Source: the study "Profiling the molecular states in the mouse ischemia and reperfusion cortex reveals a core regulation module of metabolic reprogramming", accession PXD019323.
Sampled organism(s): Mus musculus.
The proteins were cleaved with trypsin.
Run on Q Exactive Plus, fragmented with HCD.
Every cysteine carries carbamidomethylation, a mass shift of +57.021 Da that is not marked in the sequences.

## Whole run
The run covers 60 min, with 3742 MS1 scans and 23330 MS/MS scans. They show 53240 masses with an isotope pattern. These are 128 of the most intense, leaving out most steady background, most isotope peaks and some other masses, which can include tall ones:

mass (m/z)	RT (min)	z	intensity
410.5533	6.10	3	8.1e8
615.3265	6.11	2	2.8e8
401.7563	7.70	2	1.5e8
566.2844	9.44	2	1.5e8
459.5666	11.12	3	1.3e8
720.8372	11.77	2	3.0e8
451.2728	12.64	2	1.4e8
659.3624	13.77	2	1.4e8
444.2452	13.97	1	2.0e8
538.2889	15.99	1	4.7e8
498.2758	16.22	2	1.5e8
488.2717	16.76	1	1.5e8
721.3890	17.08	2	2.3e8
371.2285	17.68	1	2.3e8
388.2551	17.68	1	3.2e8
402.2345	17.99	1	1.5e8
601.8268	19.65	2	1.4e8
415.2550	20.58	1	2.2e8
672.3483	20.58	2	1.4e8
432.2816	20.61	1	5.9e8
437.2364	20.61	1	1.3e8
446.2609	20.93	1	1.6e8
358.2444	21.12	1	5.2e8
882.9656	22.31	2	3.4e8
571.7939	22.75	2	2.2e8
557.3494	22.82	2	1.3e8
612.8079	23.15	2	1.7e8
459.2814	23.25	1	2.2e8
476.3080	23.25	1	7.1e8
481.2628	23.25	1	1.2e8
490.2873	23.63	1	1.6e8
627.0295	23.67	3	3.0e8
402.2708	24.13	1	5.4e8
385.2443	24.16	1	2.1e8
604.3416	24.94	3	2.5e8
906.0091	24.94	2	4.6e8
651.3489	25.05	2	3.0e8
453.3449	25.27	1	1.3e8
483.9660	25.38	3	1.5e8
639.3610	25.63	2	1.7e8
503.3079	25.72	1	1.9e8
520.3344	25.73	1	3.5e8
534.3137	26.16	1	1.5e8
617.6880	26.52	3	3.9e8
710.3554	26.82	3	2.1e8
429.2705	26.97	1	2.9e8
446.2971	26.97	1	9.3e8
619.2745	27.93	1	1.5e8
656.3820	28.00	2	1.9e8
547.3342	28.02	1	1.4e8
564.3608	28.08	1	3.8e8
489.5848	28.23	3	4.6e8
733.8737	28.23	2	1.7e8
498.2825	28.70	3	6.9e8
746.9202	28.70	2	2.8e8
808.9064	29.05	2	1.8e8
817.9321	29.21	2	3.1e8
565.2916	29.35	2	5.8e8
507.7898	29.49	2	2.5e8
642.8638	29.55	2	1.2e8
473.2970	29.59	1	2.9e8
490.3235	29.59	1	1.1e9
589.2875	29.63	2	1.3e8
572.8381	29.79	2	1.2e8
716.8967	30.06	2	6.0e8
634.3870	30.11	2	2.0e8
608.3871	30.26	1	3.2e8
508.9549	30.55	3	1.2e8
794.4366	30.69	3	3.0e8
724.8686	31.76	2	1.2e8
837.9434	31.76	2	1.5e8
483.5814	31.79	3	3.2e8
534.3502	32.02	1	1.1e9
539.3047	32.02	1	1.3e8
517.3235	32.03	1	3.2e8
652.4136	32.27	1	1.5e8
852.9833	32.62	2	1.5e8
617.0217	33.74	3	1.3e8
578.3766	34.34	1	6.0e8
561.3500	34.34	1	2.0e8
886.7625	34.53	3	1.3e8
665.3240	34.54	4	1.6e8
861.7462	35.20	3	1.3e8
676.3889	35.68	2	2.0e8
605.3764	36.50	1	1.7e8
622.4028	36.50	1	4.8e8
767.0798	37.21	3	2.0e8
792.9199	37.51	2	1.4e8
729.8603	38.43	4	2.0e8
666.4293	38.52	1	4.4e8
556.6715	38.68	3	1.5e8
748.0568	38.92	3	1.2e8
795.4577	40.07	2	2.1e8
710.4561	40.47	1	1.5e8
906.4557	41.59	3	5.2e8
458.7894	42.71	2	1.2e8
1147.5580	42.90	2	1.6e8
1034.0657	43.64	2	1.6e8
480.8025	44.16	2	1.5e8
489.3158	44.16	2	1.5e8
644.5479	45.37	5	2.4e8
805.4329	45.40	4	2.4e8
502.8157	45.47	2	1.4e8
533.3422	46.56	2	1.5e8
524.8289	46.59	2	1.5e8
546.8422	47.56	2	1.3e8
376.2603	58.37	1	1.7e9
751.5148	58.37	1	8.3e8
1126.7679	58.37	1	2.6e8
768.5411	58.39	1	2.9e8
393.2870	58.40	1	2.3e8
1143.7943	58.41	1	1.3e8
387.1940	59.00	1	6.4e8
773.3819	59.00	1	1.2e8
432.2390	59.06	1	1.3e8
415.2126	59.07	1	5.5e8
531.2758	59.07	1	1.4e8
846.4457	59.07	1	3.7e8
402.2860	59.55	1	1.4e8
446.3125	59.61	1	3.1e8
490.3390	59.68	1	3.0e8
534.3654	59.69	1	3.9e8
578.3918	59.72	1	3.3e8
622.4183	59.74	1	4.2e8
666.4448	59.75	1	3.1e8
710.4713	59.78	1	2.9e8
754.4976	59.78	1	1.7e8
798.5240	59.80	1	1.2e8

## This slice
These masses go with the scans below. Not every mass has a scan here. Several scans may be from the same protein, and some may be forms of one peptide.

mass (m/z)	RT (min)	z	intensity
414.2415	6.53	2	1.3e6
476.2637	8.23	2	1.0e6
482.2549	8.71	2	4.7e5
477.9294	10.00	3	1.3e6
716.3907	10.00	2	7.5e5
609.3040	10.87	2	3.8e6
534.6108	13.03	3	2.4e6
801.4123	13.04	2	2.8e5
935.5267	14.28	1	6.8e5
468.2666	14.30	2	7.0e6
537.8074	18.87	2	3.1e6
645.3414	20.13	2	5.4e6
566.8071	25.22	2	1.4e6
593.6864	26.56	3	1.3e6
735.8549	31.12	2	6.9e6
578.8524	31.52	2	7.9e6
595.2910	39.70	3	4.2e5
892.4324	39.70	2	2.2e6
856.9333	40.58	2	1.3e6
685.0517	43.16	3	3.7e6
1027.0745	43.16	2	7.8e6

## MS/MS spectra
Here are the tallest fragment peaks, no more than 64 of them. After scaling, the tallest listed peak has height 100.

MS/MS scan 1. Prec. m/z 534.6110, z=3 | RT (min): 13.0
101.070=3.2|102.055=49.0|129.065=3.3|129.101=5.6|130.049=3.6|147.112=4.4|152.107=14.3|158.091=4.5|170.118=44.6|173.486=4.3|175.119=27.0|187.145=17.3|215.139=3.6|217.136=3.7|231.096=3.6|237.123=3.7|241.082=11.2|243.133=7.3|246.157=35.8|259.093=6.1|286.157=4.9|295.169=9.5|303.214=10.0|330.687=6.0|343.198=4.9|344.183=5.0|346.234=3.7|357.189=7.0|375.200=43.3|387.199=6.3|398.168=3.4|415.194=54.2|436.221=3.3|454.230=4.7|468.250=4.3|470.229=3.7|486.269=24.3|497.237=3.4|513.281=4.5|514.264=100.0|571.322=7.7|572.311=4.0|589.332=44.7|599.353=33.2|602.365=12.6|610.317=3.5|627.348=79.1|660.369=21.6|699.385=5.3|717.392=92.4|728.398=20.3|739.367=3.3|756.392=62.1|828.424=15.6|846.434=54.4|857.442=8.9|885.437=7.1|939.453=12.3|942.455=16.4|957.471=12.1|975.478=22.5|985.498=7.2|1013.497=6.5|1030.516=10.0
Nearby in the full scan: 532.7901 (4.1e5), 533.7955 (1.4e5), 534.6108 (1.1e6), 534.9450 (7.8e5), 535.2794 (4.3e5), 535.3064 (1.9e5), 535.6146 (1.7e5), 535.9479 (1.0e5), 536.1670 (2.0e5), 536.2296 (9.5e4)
Peak identities:
101.07 internal-GA-CO
102.06 imm(E)
129.07 internal-GA
158.09 y1-NH3
175.12 y1
215.14 internal-LE-CO
231.10 internal-EE-CO
241.08 internal-EE-H2O
243.13 internal-LE
246.16 y2
259.09 internal-EE
295.17 y4 2+
330.69 y5 2+
343.20 internal-GAK(hib)
344.18 internal-K(hib)E
357.19 y3-H2O
375.20 y3
387.20 a3
398.17 b3-NH3
415.19 b3
486.27 a4
497.24 b4-NH3
514.26 b4
571.32 y4-H2O
572.31 y4-NH3
589.33 y4
599.35 a5
610.32 b5-NH3
627.35 b5
660.37 y5
699.39 y6-H2O
717.39 y6
728.40 a6
739.37 b6-NH3
756.39 b6
828.42 y7-H2O
846.43 y7
857.44 a7
885.44 b7
942.46 b8
957.47 y8-H2O
975.48 y8
985.50 a9
1013.50 b9
Shortlist:
* REEVLEEGAK(hib)EAR, good, 90%
Protein: Microtubule-associated protein 1A (Map1a, Q9QYR6)

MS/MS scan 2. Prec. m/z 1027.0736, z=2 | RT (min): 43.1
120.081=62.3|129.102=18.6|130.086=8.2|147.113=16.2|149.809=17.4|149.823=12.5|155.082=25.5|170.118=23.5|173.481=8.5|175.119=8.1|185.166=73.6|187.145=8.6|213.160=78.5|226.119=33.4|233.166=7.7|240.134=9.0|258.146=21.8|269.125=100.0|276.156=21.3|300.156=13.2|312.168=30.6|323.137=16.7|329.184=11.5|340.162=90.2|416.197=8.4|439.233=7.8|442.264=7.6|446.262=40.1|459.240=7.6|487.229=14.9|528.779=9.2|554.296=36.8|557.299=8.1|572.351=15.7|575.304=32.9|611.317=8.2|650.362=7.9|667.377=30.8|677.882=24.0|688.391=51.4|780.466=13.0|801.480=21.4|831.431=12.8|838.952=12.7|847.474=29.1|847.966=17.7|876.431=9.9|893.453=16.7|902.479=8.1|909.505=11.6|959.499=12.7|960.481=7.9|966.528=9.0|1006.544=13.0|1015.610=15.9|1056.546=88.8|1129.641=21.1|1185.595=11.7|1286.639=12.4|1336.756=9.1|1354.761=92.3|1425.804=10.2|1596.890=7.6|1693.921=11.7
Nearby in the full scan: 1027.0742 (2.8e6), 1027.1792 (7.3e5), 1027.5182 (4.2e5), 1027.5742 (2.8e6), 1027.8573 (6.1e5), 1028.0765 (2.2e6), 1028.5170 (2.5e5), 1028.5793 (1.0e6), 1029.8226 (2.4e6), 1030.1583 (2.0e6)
Peak identities:
120.08 imm(F)
129.10 y1-H2O
130.09 y1-NH3
147.11 y1
155.08 internal-PG
185.17 a2
213.16 b2
226.12 internal-PQ
258.15 y2-H2O
269.13 internal-PGN
276.16 y2
300.16 internal-LEG
329.18 internal-NK(hib)
340.16 internal-PQN
416.20 internal-FPGN
442.26 internal-NK(hib)I
446.26 y4
554.30 internal-PQNK(hib)
557.30 y5-H2O
575.30 y5
611.32 b6-NH3
667.38 internal-PQNK(hib)I
677.88 y11 2+
688.39 y6
780.47 internal-PQNK(hib)IL
801.48 y7
838.95 y15-NH3 2+
847.47 y15 2+
1015.61 y8
1129.64 y9
1336.76 y11-H2O
1354.76 y11
1425.80 y12
1693.92 y15
Shortlist:
* VLFPGNAPQNK(hib)ILEGLEK, good, 90%
Protein: Microtubule-associated protein 1A (Map1a, Q9QYR6)

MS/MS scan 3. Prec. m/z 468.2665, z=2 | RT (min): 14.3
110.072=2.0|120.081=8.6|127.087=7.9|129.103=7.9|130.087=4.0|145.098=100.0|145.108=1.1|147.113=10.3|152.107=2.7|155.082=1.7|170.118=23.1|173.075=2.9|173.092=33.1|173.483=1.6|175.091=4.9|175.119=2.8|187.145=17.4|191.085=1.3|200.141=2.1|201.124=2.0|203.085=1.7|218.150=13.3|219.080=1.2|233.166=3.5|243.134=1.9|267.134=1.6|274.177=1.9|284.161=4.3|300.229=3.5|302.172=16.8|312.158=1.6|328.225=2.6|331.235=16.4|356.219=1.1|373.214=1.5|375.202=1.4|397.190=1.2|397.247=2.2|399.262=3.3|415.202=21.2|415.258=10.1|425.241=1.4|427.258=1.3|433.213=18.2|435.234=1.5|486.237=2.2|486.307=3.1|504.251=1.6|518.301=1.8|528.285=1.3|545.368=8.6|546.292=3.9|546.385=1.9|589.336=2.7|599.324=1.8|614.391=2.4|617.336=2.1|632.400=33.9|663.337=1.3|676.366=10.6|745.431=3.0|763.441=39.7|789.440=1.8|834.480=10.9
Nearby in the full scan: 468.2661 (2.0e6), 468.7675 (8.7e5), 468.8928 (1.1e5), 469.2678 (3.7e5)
Peak identities:
129.10 y1-H2O
130.09 y1-NH3
145.10 a2
147.11 y1
155.08 b2-H2O
173.09 b2
175.09 internal-AM-CO
191.09 internal-MS-CO
200.14 y2-H2O
201.12 y2-NH3
203.09 internal-AM
218.15 y2
219.08 internal-MS
274.18 internal-SK(hib)-CO
284.16 internal-SK(hib)-H2O
300.23 internal-K(hib)L-CO
302.17 internal-SK(hib)
328.23 internal-K(hib)L
331.24 y3
373.21 y6-H2O 2+
397.25 internal-SK(hib)L-H2O
399.26 internal-K(hib)LA
415.20 internal-MSK(hib)-H2O
415.26 internal-SK(hib)L
433.21 internal-MSK(hib)
504.25 internal-AMSK(hib)
545.37 y4
614.39 y5-H2O
632.40 y5
745.43 y6-H2O
763.44 y6
834.48 y7
Shortlist:
* TAMSK(hib)LAK, good, 90%
Protein: Microtubule-associated protein 1A (Map1a, Q9QYR6)

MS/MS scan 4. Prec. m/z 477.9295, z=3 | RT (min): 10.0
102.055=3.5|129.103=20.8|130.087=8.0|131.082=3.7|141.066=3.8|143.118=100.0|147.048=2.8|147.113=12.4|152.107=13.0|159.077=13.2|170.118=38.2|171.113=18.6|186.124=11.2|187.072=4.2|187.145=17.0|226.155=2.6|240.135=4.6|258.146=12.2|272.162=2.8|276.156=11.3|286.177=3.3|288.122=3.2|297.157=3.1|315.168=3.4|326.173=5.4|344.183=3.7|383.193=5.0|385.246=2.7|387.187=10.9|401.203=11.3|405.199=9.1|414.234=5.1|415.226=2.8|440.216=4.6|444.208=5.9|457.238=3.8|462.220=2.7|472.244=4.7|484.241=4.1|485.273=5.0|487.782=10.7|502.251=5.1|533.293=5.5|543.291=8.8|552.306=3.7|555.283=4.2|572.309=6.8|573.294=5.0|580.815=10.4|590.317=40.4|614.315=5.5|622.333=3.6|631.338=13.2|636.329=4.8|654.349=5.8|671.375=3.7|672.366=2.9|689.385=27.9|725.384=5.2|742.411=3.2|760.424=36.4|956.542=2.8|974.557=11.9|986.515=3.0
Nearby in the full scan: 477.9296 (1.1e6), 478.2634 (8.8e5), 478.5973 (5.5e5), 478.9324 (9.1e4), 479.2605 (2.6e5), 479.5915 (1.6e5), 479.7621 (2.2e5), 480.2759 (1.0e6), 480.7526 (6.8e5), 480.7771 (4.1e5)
Peak identities:
102.06 imm(E)
129.10 y1-H2O
130.09 y1-NH3
131.08 internal-TG-CO
141.07 internal-TG-H2O
143.12 a2
147.11 y1
159.08 internal-TG
171.11 b2
186.12 internal-GK
187.07 internal-GE
258.15 y2-H2O
272.16 b3
276.16 y2
286.18 internal-K(hib)A
288.12 internal-TGE
297.16 internal-GKE-H2O
315.17 internal-GKE
326.17 internal-EK(hib)-H2O
344.18 internal-EK(hib)
383.19 internal-GEK(hib)-H2O
385.25 internal-K(hib)AV
387.19 y3-H2O
401.20 internal-GEK(hib)
405.20 y3
414.23 internal-VGKE
440.22 b5-H2O
444.21 internal-GKEE
472.24 internal-GEK(hib)A
487.78 y8 2+
502.25 internal-TGEK(hib)
533.29 y4
552.31 y9 2+
572.31 y5-H2O
573.29 y5-NH3
580.82 y10 2+
590.32 y5
622.33 y11-H2O 2+
631.34 y11 2+
654.35 b6-H2O
671.38 y6-H2O
672.37 b6
689.39 y6
725.38 b7-H2O
742.41 y7-H2O
760.42 y7
956.54 y8-H2O
974.56 y8
Shortlist:
* GLTGEK(hib)AVGKEEK, good, 90%
Protein: Microtubule-associated protein 1A (Map1a, Q9QYR6)

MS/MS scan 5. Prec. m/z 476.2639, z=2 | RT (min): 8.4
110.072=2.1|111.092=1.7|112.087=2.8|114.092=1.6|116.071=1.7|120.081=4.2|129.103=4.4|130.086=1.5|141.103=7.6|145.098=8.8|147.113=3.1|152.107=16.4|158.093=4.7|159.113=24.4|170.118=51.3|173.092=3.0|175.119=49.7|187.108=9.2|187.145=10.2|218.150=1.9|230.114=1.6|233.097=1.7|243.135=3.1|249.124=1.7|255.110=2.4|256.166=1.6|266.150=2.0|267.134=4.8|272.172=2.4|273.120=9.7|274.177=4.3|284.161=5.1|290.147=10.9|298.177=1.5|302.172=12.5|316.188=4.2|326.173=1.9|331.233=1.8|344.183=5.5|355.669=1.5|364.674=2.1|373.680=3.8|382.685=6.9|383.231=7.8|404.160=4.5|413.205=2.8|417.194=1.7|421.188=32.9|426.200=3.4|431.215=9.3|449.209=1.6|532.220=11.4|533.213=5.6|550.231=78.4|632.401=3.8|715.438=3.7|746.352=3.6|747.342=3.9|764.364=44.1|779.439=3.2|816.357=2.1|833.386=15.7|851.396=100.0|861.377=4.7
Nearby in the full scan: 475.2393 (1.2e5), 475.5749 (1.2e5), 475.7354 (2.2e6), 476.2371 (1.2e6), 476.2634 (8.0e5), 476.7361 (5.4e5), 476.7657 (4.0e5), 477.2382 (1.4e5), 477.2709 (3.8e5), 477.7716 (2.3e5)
Peak identities:
129.10 y1-H2O
130.09 y1-NH3
145.10 a2
147.11 y1
173.09 b2
218.15 y2
331.23 y3
632.40 y5
715.44 y6-CH4SO
779.44 y6
Shortlist:
* TAM(ox)SK(hib)LAK, tentative, 40%
Protein: Microtubule-associated protein 1A (Map1a, Q9QYR6), if the peptide is right

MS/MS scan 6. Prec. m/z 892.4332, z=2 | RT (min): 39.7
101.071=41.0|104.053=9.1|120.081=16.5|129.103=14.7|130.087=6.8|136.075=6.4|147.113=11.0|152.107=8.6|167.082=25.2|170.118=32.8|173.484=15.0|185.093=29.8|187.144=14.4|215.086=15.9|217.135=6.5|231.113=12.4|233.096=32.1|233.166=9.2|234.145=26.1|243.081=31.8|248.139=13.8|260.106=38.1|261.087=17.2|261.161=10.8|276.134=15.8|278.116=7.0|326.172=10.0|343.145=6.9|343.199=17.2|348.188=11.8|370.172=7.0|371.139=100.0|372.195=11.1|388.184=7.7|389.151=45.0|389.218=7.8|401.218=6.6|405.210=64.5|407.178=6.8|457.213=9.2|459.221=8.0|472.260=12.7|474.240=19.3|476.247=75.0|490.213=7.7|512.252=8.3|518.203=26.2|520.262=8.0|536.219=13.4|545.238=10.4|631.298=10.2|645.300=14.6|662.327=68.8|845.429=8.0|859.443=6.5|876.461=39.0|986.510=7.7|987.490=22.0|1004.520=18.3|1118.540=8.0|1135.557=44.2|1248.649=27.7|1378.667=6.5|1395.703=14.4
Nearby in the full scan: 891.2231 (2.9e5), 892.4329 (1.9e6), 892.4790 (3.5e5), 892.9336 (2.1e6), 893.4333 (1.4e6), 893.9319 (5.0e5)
Peak identities:
101.07 imm(Q)
104.05 imm(M)
120.08 imm(F)
129.10 y1-H2O
130.09 y1-NH3
147.11 y1
233.10 a2
233.17 internal-FL-CO
234.15 y2
243.08 b2-H2O
248.14 internal-QF-CO
260.11 internal-MQ
261.09 b2
261.16 internal-FL
276.13 internal-QF
343.20 internal-QK(hib)
348.19 y3
371.14 b3-H2O
388.18 y4-NH3
389.15 b3
389.22 internal-QFL
401.22 internal-K(hib)W
405.21 y4
407.18 internal-MQF
459.22 y5-NH3
472.26 internal-K(hib)WA
474.24 internal-MQK(hib)
476.25 y5
518.20 b4-H2O
520.26 internal-MQFL
536.22 b4
631.30 b5-H2O
645.30 y6-NH3
662.33 y6
876.46 y7
986.51 y8-H2O
987.49 y8-NH3
1004.52 y8
1118.54 y9-NH3
1135.56 y9
1248.65 y10
1395.70 y11
Shortlist:
* EMQFLMQK(hib)WAGNSK, good, 90%
Protein: Microtubule-associated protein 1A (Map1a, Q9QYR6)

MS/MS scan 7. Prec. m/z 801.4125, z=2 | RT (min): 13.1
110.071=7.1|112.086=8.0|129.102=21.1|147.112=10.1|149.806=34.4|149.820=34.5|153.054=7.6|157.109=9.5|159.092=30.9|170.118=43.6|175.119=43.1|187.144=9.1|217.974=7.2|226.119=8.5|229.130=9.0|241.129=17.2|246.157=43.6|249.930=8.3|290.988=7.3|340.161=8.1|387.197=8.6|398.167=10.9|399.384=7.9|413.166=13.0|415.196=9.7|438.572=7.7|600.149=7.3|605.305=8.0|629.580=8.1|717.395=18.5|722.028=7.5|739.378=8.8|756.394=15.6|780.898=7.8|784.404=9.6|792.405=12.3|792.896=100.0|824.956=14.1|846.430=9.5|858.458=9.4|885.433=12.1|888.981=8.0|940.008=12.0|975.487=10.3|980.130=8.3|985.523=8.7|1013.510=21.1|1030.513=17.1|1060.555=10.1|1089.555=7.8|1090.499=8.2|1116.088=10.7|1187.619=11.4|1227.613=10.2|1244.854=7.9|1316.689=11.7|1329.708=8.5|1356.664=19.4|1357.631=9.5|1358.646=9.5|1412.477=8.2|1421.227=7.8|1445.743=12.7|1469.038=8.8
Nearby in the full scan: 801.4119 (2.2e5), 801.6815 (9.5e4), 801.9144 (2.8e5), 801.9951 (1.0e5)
Same neutral mass as scan 1, in a different charge state and at about the same time. Recurring here: scan 1's b3, b6, b7, y1, y2, y6, y7 and y8.
Peak identities:
112.09 imm(R-NH3)
157.11 y1-H2O
175.12 y1
229.13 y2-NH3
246.16 y2
387.20 a3
398.17 b3-NH3
415.20 b3
605.31 b10-H2O 2+
717.40 y6
756.39 b6
792.41 precursor-H2O 2+
792.90 precursor-NH3 2+
846.43 y7
885.43 b7
975.49 y8
1187.62 y10
1227.61 b10
1316.69 y11
1356.66 b11
Shortlist:
* REEVLEEGAK(hib)EAR, good, 90%
Protein: Microtubule-associated protein 1A (Map1a, Q9QYR6)

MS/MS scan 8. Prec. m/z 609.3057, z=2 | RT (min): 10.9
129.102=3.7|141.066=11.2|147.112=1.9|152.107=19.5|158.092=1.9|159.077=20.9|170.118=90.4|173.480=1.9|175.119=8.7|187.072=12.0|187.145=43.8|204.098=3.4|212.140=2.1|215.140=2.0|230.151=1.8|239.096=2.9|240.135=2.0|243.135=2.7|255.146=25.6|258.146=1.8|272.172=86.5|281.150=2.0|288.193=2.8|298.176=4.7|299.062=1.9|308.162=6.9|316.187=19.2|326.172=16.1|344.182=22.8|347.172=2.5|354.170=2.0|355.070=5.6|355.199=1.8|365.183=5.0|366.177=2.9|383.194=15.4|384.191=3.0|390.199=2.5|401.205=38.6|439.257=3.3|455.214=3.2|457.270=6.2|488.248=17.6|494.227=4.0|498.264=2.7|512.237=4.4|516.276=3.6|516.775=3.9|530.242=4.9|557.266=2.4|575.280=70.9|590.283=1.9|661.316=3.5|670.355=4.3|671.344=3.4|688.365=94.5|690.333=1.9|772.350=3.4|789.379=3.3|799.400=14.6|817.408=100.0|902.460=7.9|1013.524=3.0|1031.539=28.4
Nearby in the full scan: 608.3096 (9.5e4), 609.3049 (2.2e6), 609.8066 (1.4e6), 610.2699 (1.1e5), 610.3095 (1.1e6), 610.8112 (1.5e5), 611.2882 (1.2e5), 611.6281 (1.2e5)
Peak identities:
158.09 y1-NH3
159.08 a2
175.12 y1
187.07 b2
215.14 internal-EL-CO
243.14 internal-EL
255.15 y2-NH3
272.17 y2
316.19 internal-EK(hib)-CO
326.17 internal-EK(hib)-H2O
344.18 internal-EK(hib)
383.19 b3-H2O
384.19 y3-NH3
401.21 b3
439.26 internal-K(hib)EL-H2O
457.27 internal-K(hib)EL
488.25 y4
512.24 b4-H2O
516.28 y8 2+
516.78 y8 2+ iso1
557.27 y5-H2O
575.28 y5
670.36 y6-H2O
671.34 y6-NH3
688.37 y6
799.40 y7-H2O
1013.52 y8-H2O
1031.54 y8
Shortlist:
* GEK(hib)ELSSEPR, good, 90%
Protein: Microtubule-associated protein 1A (Map1a, Q9QYR6)

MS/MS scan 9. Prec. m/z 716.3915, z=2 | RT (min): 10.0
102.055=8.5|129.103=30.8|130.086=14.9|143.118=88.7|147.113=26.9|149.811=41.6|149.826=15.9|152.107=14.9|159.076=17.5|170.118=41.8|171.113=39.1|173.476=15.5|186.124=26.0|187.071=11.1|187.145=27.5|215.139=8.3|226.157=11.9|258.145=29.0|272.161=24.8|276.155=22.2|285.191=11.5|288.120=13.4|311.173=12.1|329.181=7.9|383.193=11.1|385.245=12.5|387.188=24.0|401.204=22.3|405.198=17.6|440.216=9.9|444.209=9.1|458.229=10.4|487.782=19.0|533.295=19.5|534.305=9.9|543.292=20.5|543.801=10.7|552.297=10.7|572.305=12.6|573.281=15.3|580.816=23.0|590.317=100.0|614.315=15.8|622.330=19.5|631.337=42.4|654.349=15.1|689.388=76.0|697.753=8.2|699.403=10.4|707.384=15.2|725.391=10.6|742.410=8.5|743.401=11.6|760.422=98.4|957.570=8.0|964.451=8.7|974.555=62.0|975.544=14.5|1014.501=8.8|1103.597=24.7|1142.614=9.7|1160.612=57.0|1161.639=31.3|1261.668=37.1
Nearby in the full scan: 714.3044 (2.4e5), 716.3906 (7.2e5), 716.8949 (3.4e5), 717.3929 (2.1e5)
Same neutral mass as scan 4, in a different charge state and at about the same time. The peaks in common include scan 4's y5, y6, y7, y8, y8 2+, y9 2+, y10 2+ and y11 2+.
Peak identities:
102.06 imm(E)
129.10 y1-H2O
130.09 y1-NH3
143.12 a2
147.11 y1
159.08 internal-TG
171.11 b2
186.12 internal-GK
187.07 internal-GE
187.15 internal-LT-CO
215.14 internal-LT
258.15 y2-H2O
272.16 b3
276.16 y2
285.19 internal-VGK
288.12 internal-TGE
311.17 b4-H2O
329.18 b4
383.19 internal-GEK(hib)-H2O
385.25 internal-K(hib)AV
387.19 y3-H2O
401.20 internal-GEK(hib)
405.20 y3
440.22 b5-H2O
444.21 internal-GKEE
458.23 b5
487.78 y8 2+
533.30 y4
543.29 y9-H2O 2+
552.30 y9 2+
572.31 y5-H2O
573.28 y5-NH3
580.82 y10 2+
590.32 y5
622.33 y11-H2O 2+
631.34 y11 2+
654.35 b6-H2O
689.39 y6
707.38 precursor-H2O 2+
725.39 b7-H2O
742.41 y7-H2O
743.40 b7
760.42 y7
974.56 y8
1103.60 y9
1142.61 y10-H2O
1160.61 y10
1261.67 y11
Shortlist:
* GLTGEK(hib)AVGKEEK, good, 90%
Protein: Microtubule-associated protein 1A (Map1a, Q9QYR6)

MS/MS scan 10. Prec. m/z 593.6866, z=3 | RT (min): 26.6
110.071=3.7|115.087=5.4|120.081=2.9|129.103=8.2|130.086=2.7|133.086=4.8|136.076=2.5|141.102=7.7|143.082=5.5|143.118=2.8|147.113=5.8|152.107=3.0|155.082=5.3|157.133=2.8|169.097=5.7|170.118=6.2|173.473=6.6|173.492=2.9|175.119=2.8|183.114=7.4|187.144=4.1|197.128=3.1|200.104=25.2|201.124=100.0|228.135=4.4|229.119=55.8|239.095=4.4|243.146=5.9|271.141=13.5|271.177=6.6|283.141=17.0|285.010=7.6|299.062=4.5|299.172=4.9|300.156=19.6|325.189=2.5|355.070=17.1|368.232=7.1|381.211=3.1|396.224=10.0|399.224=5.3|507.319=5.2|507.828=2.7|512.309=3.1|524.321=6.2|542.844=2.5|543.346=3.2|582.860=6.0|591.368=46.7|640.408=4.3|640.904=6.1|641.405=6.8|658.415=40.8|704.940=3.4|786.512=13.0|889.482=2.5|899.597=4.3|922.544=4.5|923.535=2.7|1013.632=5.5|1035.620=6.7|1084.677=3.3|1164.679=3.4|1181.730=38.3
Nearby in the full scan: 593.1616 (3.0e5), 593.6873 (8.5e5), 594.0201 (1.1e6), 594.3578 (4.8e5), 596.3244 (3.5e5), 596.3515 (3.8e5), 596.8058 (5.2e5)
Peak identities:
115.09 internal-AA-CO
129.10 y1-H2O
130.09 y1-NH3
141.10 internal-PA-CO
143.08 internal-AA
147.11 y1
169.10 internal-PA
197.13 internal-VP
200.10 internal-AAG
201.12 a2
228.14 internal-NL
229.12 b2
271.14 internal-AAGA
283.14 internal-PAN
299.17 internal-ANL
300.16 b3
325.19 internal-GAVP
381.21 internal-PSK(hib)-H2O
396.22 internal-PANL
399.22 internal-PSK(hib)
507.32 y8 2+
512.31 internal-PSK(hib)I
524.32 internal-PANLK
542.84 y9 2+
543.35 y9 2+ iso1
582.86 y10-NH3 2+
591.37 y10 2+
640.41 y5-H2O
640.90 y11 2+
641.41 y11 2+ iso1
658.42 y5
704.94 y13 2+
786.51 y6
899.60 y7
1013.63 y8
1084.68 y9
1181.73 y10
Shortlist:
* DLAAGAVPANLKPSK(hib)IK, good, 90%
Protein: Microtubule-associated protein 1A (Map1a, Q9QYR6)

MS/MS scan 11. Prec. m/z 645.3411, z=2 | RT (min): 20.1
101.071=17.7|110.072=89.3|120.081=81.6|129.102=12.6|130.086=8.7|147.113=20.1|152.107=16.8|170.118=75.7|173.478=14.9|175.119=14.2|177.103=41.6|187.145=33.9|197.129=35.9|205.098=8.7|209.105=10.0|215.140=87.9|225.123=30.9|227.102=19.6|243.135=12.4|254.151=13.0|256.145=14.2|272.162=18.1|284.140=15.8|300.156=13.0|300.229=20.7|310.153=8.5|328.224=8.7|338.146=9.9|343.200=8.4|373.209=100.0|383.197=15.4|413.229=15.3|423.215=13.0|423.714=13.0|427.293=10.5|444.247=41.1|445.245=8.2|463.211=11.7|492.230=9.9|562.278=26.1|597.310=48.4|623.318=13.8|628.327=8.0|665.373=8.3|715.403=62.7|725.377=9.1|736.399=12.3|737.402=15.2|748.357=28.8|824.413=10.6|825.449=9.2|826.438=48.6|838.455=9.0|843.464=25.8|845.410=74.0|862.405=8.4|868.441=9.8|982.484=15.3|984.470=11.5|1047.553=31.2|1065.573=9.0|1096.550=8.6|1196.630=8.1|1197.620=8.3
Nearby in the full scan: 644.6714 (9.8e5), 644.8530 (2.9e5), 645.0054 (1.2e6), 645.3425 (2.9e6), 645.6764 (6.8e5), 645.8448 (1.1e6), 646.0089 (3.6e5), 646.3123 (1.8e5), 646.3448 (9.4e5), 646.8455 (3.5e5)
Peak identities:
101.07 imm(Q)
120.08 imm(F)
129.10 y1-H2O
130.09 y1-NH3
147.11 y1
177.10 internal-GF-CO
205.10 internal-GF
215.14 a2
225.12 b2-H2O
227.10 internal-PE
243.14 b2
272.16 a3
300.16 b3
343.20 internal-GK(hib)A
373.21 y3
413.23 y7-H2O 2+
444.25 y4
715.40 y6
825.45 y7-H2O
826.44 y7-NH3
843.46 y7
1047.55 y9
Shortlist:
* ELGFQGK(hib)APEK, good, 90%
Protein: Microtubule-associated protein 1A (Map1a, Q9QYR6)

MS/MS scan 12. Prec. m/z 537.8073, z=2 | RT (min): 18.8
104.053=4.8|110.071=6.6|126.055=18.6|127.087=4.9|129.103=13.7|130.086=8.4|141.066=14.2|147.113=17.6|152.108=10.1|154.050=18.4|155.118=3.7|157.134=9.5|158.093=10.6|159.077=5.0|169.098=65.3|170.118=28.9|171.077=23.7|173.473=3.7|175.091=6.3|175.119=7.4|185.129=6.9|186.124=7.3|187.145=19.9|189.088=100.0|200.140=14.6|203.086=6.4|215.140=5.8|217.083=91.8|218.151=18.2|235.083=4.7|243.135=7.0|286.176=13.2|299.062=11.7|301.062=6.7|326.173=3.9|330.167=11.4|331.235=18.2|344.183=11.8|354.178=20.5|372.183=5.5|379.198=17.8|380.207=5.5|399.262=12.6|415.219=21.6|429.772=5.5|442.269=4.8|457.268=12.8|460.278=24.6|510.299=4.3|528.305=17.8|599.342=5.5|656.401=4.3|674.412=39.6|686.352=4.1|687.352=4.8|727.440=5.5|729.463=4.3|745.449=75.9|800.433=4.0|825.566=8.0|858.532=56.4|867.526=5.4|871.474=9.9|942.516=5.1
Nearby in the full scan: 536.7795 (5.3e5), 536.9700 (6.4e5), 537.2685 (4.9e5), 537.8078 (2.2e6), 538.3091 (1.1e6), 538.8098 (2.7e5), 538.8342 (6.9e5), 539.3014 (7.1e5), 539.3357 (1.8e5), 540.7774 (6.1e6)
Peak identities:
129.10 y1-H2O
130.09 y1-NH3
147.11 y1
157.13 internal-LA-CO
185.13 internal-LA
189.09 a2
200.14 y2-H2O
215.14 internal-EL-CO
217.08 b2
218.15 y2
243.14 internal-EL
286.18 internal-AK(hib)
326.17 internal-K(hib)E-H2O
330.17 b3
331.24 y3
344.18 internal-K(hib)E
399.26 internal-LAK(hib)
415.22 internal-AK(hib)E
429.77 y7 2+
442.27 y4-H2O
457.27 internal-K(hib)EL
460.28 y4
528.31 internal-ELAK(hib)
656.40 y5-H2O
674.41 y5
727.44 y6-H2O
745.45 y6
858.53 y7
Shortlist:
* SELAK(hib)ELAK, good, 90%
Protein: Microtubule-associated protein 1A (Map1a, Q9QYR6)

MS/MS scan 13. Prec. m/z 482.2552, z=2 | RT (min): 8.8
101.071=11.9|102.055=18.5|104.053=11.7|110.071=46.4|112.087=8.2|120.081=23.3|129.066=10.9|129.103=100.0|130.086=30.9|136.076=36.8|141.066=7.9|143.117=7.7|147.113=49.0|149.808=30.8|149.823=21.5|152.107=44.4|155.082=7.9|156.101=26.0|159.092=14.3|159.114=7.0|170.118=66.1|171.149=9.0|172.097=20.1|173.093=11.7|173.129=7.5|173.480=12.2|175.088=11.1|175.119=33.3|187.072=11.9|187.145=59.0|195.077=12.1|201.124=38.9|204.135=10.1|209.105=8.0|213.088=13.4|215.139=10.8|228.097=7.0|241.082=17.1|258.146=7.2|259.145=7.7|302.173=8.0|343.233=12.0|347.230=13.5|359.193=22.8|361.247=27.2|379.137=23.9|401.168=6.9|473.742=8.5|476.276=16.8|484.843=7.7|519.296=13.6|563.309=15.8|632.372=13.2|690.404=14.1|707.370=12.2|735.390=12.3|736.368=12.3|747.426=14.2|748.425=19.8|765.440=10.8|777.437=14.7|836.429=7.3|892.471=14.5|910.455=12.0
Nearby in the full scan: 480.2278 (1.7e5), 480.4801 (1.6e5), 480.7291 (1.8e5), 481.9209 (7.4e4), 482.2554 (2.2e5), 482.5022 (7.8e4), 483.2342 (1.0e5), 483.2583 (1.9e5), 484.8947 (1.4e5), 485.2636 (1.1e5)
Peak identities:
102.06 imm(E)
129.10 y1-H2O
130.09 y1-NH3
147.11 y1
187.07 b2
347.23 y3
473.74 precursor-NH3 2+
476.28 y4
690.40 y5
777.44 y6
892.47 y7
Shortlist:
* ADSK(hib)ESLK, tentative, 40%
Protein: Microtubule-associated protein 1A (Map1a, Q9QYR6), if the peptide is right

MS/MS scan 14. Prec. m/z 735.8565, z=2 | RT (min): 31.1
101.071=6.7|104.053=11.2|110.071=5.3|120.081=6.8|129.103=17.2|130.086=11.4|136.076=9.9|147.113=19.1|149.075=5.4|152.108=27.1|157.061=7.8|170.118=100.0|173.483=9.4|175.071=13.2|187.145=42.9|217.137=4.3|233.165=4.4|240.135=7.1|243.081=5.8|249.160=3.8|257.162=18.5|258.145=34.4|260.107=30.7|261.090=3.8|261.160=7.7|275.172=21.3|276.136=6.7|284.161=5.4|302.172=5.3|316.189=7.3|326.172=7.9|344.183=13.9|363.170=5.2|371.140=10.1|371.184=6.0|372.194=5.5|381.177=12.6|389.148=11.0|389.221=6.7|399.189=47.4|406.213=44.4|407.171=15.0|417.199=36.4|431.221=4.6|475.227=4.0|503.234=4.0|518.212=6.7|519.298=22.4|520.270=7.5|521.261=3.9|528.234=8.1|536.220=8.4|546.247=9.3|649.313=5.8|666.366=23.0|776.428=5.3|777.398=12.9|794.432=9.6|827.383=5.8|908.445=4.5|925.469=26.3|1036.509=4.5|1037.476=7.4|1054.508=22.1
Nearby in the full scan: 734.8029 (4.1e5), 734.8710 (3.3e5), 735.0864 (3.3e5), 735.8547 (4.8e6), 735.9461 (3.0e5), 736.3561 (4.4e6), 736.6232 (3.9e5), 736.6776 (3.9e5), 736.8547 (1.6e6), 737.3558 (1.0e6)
Peak identities:
101.07 imm(Q)
104.05 imm(M)
120.08 imm(F)
129.10 y1-H2O
130.09 y1-NH3
147.11 y1
175.07 a2
233.17 internal-FL-CO
243.08 internal-EM-H2O
257.16 y2-H2O
258.15 y2-NH3
260.11 internal-MQ
261.09 internal-EM
261.16 internal-FL
275.17 y2
276.14 internal-QF
284.16 internal-SK(hib)-H2O
302.17 internal-SK(hib)
316.19 internal-K(hib)E-CO
326.17 internal-K(hib)E-H2O
344.18 internal-K(hib)E
371.14 internal-EMQ-H2O
389.15 internal-EMQ
389.22 internal-QFL
399.19 b3-H2O
406.21 y3
417.20 b3
475.23 internal-K(hib)EM
519.30 y4
528.23 b4-H2O
536.22 internal-EMQF
546.25 b4
666.37 y5
777.40 y6-NH3
794.43 y6
908.45 y7-NH3
925.47 y7
1036.51 y8-H2O
1037.48 y8-NH3
1054.51 y8
Shortlist:
* DSK(hib)EMQFLMQK, good, 90%
Protein: Microtubule-associated protein 1A (Map1a, Q9QYR6)

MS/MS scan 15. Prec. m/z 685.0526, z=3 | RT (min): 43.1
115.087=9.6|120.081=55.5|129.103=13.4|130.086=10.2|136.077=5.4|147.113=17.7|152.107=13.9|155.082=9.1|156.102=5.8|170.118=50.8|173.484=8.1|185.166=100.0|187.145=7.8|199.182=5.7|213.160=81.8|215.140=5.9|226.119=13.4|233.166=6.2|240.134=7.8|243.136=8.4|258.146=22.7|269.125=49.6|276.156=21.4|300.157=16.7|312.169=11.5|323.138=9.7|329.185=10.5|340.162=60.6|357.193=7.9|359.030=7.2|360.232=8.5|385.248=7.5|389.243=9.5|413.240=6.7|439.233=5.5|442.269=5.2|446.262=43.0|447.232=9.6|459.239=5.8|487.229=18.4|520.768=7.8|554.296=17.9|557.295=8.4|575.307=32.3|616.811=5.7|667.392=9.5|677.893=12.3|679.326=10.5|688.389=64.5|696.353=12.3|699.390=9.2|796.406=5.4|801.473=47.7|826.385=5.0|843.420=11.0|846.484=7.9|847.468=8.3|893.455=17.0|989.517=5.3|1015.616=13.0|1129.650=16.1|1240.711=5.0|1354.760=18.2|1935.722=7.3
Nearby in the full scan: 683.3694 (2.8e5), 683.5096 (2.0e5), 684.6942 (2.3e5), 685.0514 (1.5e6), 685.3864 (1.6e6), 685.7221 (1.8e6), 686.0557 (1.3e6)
The same neutral mass as scan 2, in a different charge state and at about the same time. Recurring here: that scan's y5, y6, y7, y8, y9, y11, y11 2+ and y15 2+.
Peak identities:
120.08 imm(F)
129.10 y1-H2O
130.09 y1-NH3
147.11 y1
155.08 internal-PG
185.17 a2
213.16 b2
215.14 internal-LE-CO
226.12 internal-PQ
243.14 internal-LE
258.15 y2-H2O
269.13 internal-PGN
276.16 y2
300.16 internal-LEG
329.19 internal-NK(hib)
340.16 internal-PQN
360.23 b3
389.24 y3
413.24 internal-ILEG
442.27 internal-NK(hib)I
446.26 y4
554.30 internal-PQNK(hib)
557.30 y5-H2O
575.31 y5
677.89 y11 2+
688.39 y6
699.39 b7
801.47 y7
847.47 y15 2+
1015.62 y8
1129.65 y9
1354.76 y11
Shortlist:
* VLFPGNAPQNK(hib)ILEGLEK, good, 90%
Protein: Microtubule-associated protein 1A (Map1a, Q9QYR6)

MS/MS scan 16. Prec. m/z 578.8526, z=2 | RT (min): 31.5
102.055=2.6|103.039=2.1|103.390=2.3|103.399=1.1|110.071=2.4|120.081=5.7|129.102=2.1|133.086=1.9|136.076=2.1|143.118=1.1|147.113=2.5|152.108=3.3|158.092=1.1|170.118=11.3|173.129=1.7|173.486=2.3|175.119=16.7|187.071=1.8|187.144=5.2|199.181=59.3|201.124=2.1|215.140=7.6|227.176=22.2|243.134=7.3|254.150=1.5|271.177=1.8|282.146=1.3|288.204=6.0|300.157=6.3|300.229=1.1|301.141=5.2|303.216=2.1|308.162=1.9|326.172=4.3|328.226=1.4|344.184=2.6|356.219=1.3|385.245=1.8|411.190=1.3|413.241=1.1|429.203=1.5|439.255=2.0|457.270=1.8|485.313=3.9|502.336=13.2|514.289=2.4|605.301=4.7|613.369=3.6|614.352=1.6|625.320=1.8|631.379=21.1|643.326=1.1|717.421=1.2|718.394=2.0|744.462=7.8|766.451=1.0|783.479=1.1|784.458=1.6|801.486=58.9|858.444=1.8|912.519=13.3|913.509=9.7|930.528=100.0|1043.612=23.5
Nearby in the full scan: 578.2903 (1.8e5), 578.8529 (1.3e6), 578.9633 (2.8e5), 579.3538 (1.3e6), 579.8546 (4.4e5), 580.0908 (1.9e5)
Peak identities:
102.06 imm(E)
158.09 y1-NH3
175.12 y1
187.07 internal-EG
199.18 a2
215.14 internal-LE-CO
227.18 b2
243.13 internal-LE
271.18 y2-NH3
282.15 internal-LEG-H2O
288.20 y2
300.16 internal-LEG
326.17 internal-EK(hib)-H2O
328.23 a3
344.18 internal-EK(hib)
356.22 b3
385.25 a4
413.24 b4
439.26 internal-LEK(hib)-H2O
457.27 internal-LEK(hib)
485.31 y3-NH3
502.34 y3
514.29 internal-GLEK(hib)
613.37 y4-H2O
614.35 y4-NH3
631.38 y4
744.46 y5
783.48 y6-H2O
784.46 y6-NH3
801.49 y6
912.52 y7-H2O
913.51 y7-NH3
930.53 y7
1043.61 y8
Shortlist:
* ILEGLEK(hib)LR, good, 90%
Protein: Microtubule-associated protein 1A (Map1a, Q9QYR6)

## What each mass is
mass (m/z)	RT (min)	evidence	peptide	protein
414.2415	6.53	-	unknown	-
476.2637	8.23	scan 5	TAM(ox)SK(hib)LAK (only a guess)	Map1a, if the peptide is right
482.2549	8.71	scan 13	ADSK(hib)ESLK (only a guess)	Map1a, if the peptide is right
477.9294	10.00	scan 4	GLTGEK(hib)AVGKEEK	Map1a
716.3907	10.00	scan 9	GLTGEK(hib)AVGKEEK	Map1a
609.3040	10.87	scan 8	GEK(hib)ELSSEPR	Map1a
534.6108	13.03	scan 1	REEVLEEGAK(hib)EAR	Map1a
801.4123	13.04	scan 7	REEVLEEGAK(hib)EAR	Map1a
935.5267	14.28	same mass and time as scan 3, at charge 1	TAMSK(hib)LAK	Map1a
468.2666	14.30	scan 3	TAMSK(hib)LAK	Map1a
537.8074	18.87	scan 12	SELAK(hib)ELAK	Map1a
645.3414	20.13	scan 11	ELGFQGK(hib)APEK	Map1a
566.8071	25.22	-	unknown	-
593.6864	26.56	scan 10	DLAAGAVPANLKPSK(hib)IK	Map1a
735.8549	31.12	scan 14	DSK(hib)EMQFLMQK	Map1a
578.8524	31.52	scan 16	ILEGLEK(hib)LR	Map1a
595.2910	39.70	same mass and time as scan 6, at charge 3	EMQFLMQK(hib)WAGNSK	Map1a
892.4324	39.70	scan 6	EMQFLMQK(hib)WAGNSK	Map1a
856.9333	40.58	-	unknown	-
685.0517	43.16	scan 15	VLFPGNAPQNK(hib)ILEGLEK	Map1a
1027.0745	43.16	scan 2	VLFPGNAPQNK(hib)ILEGLEK	Map1a

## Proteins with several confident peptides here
- Scans 1, 2, 3, 4, 6, 7, 8, 9, 10, 11, 12, 14, 15 and 16: 11 peptides of Microtubule-associated protein 1A (Map1a, Q9QYR6). These scans cover residues 208-224, 265-284, 298-314, 329-358, 494-503, 702-712 and 930-942 of its 2776 residues. Scans 5 and 13 may belong here too.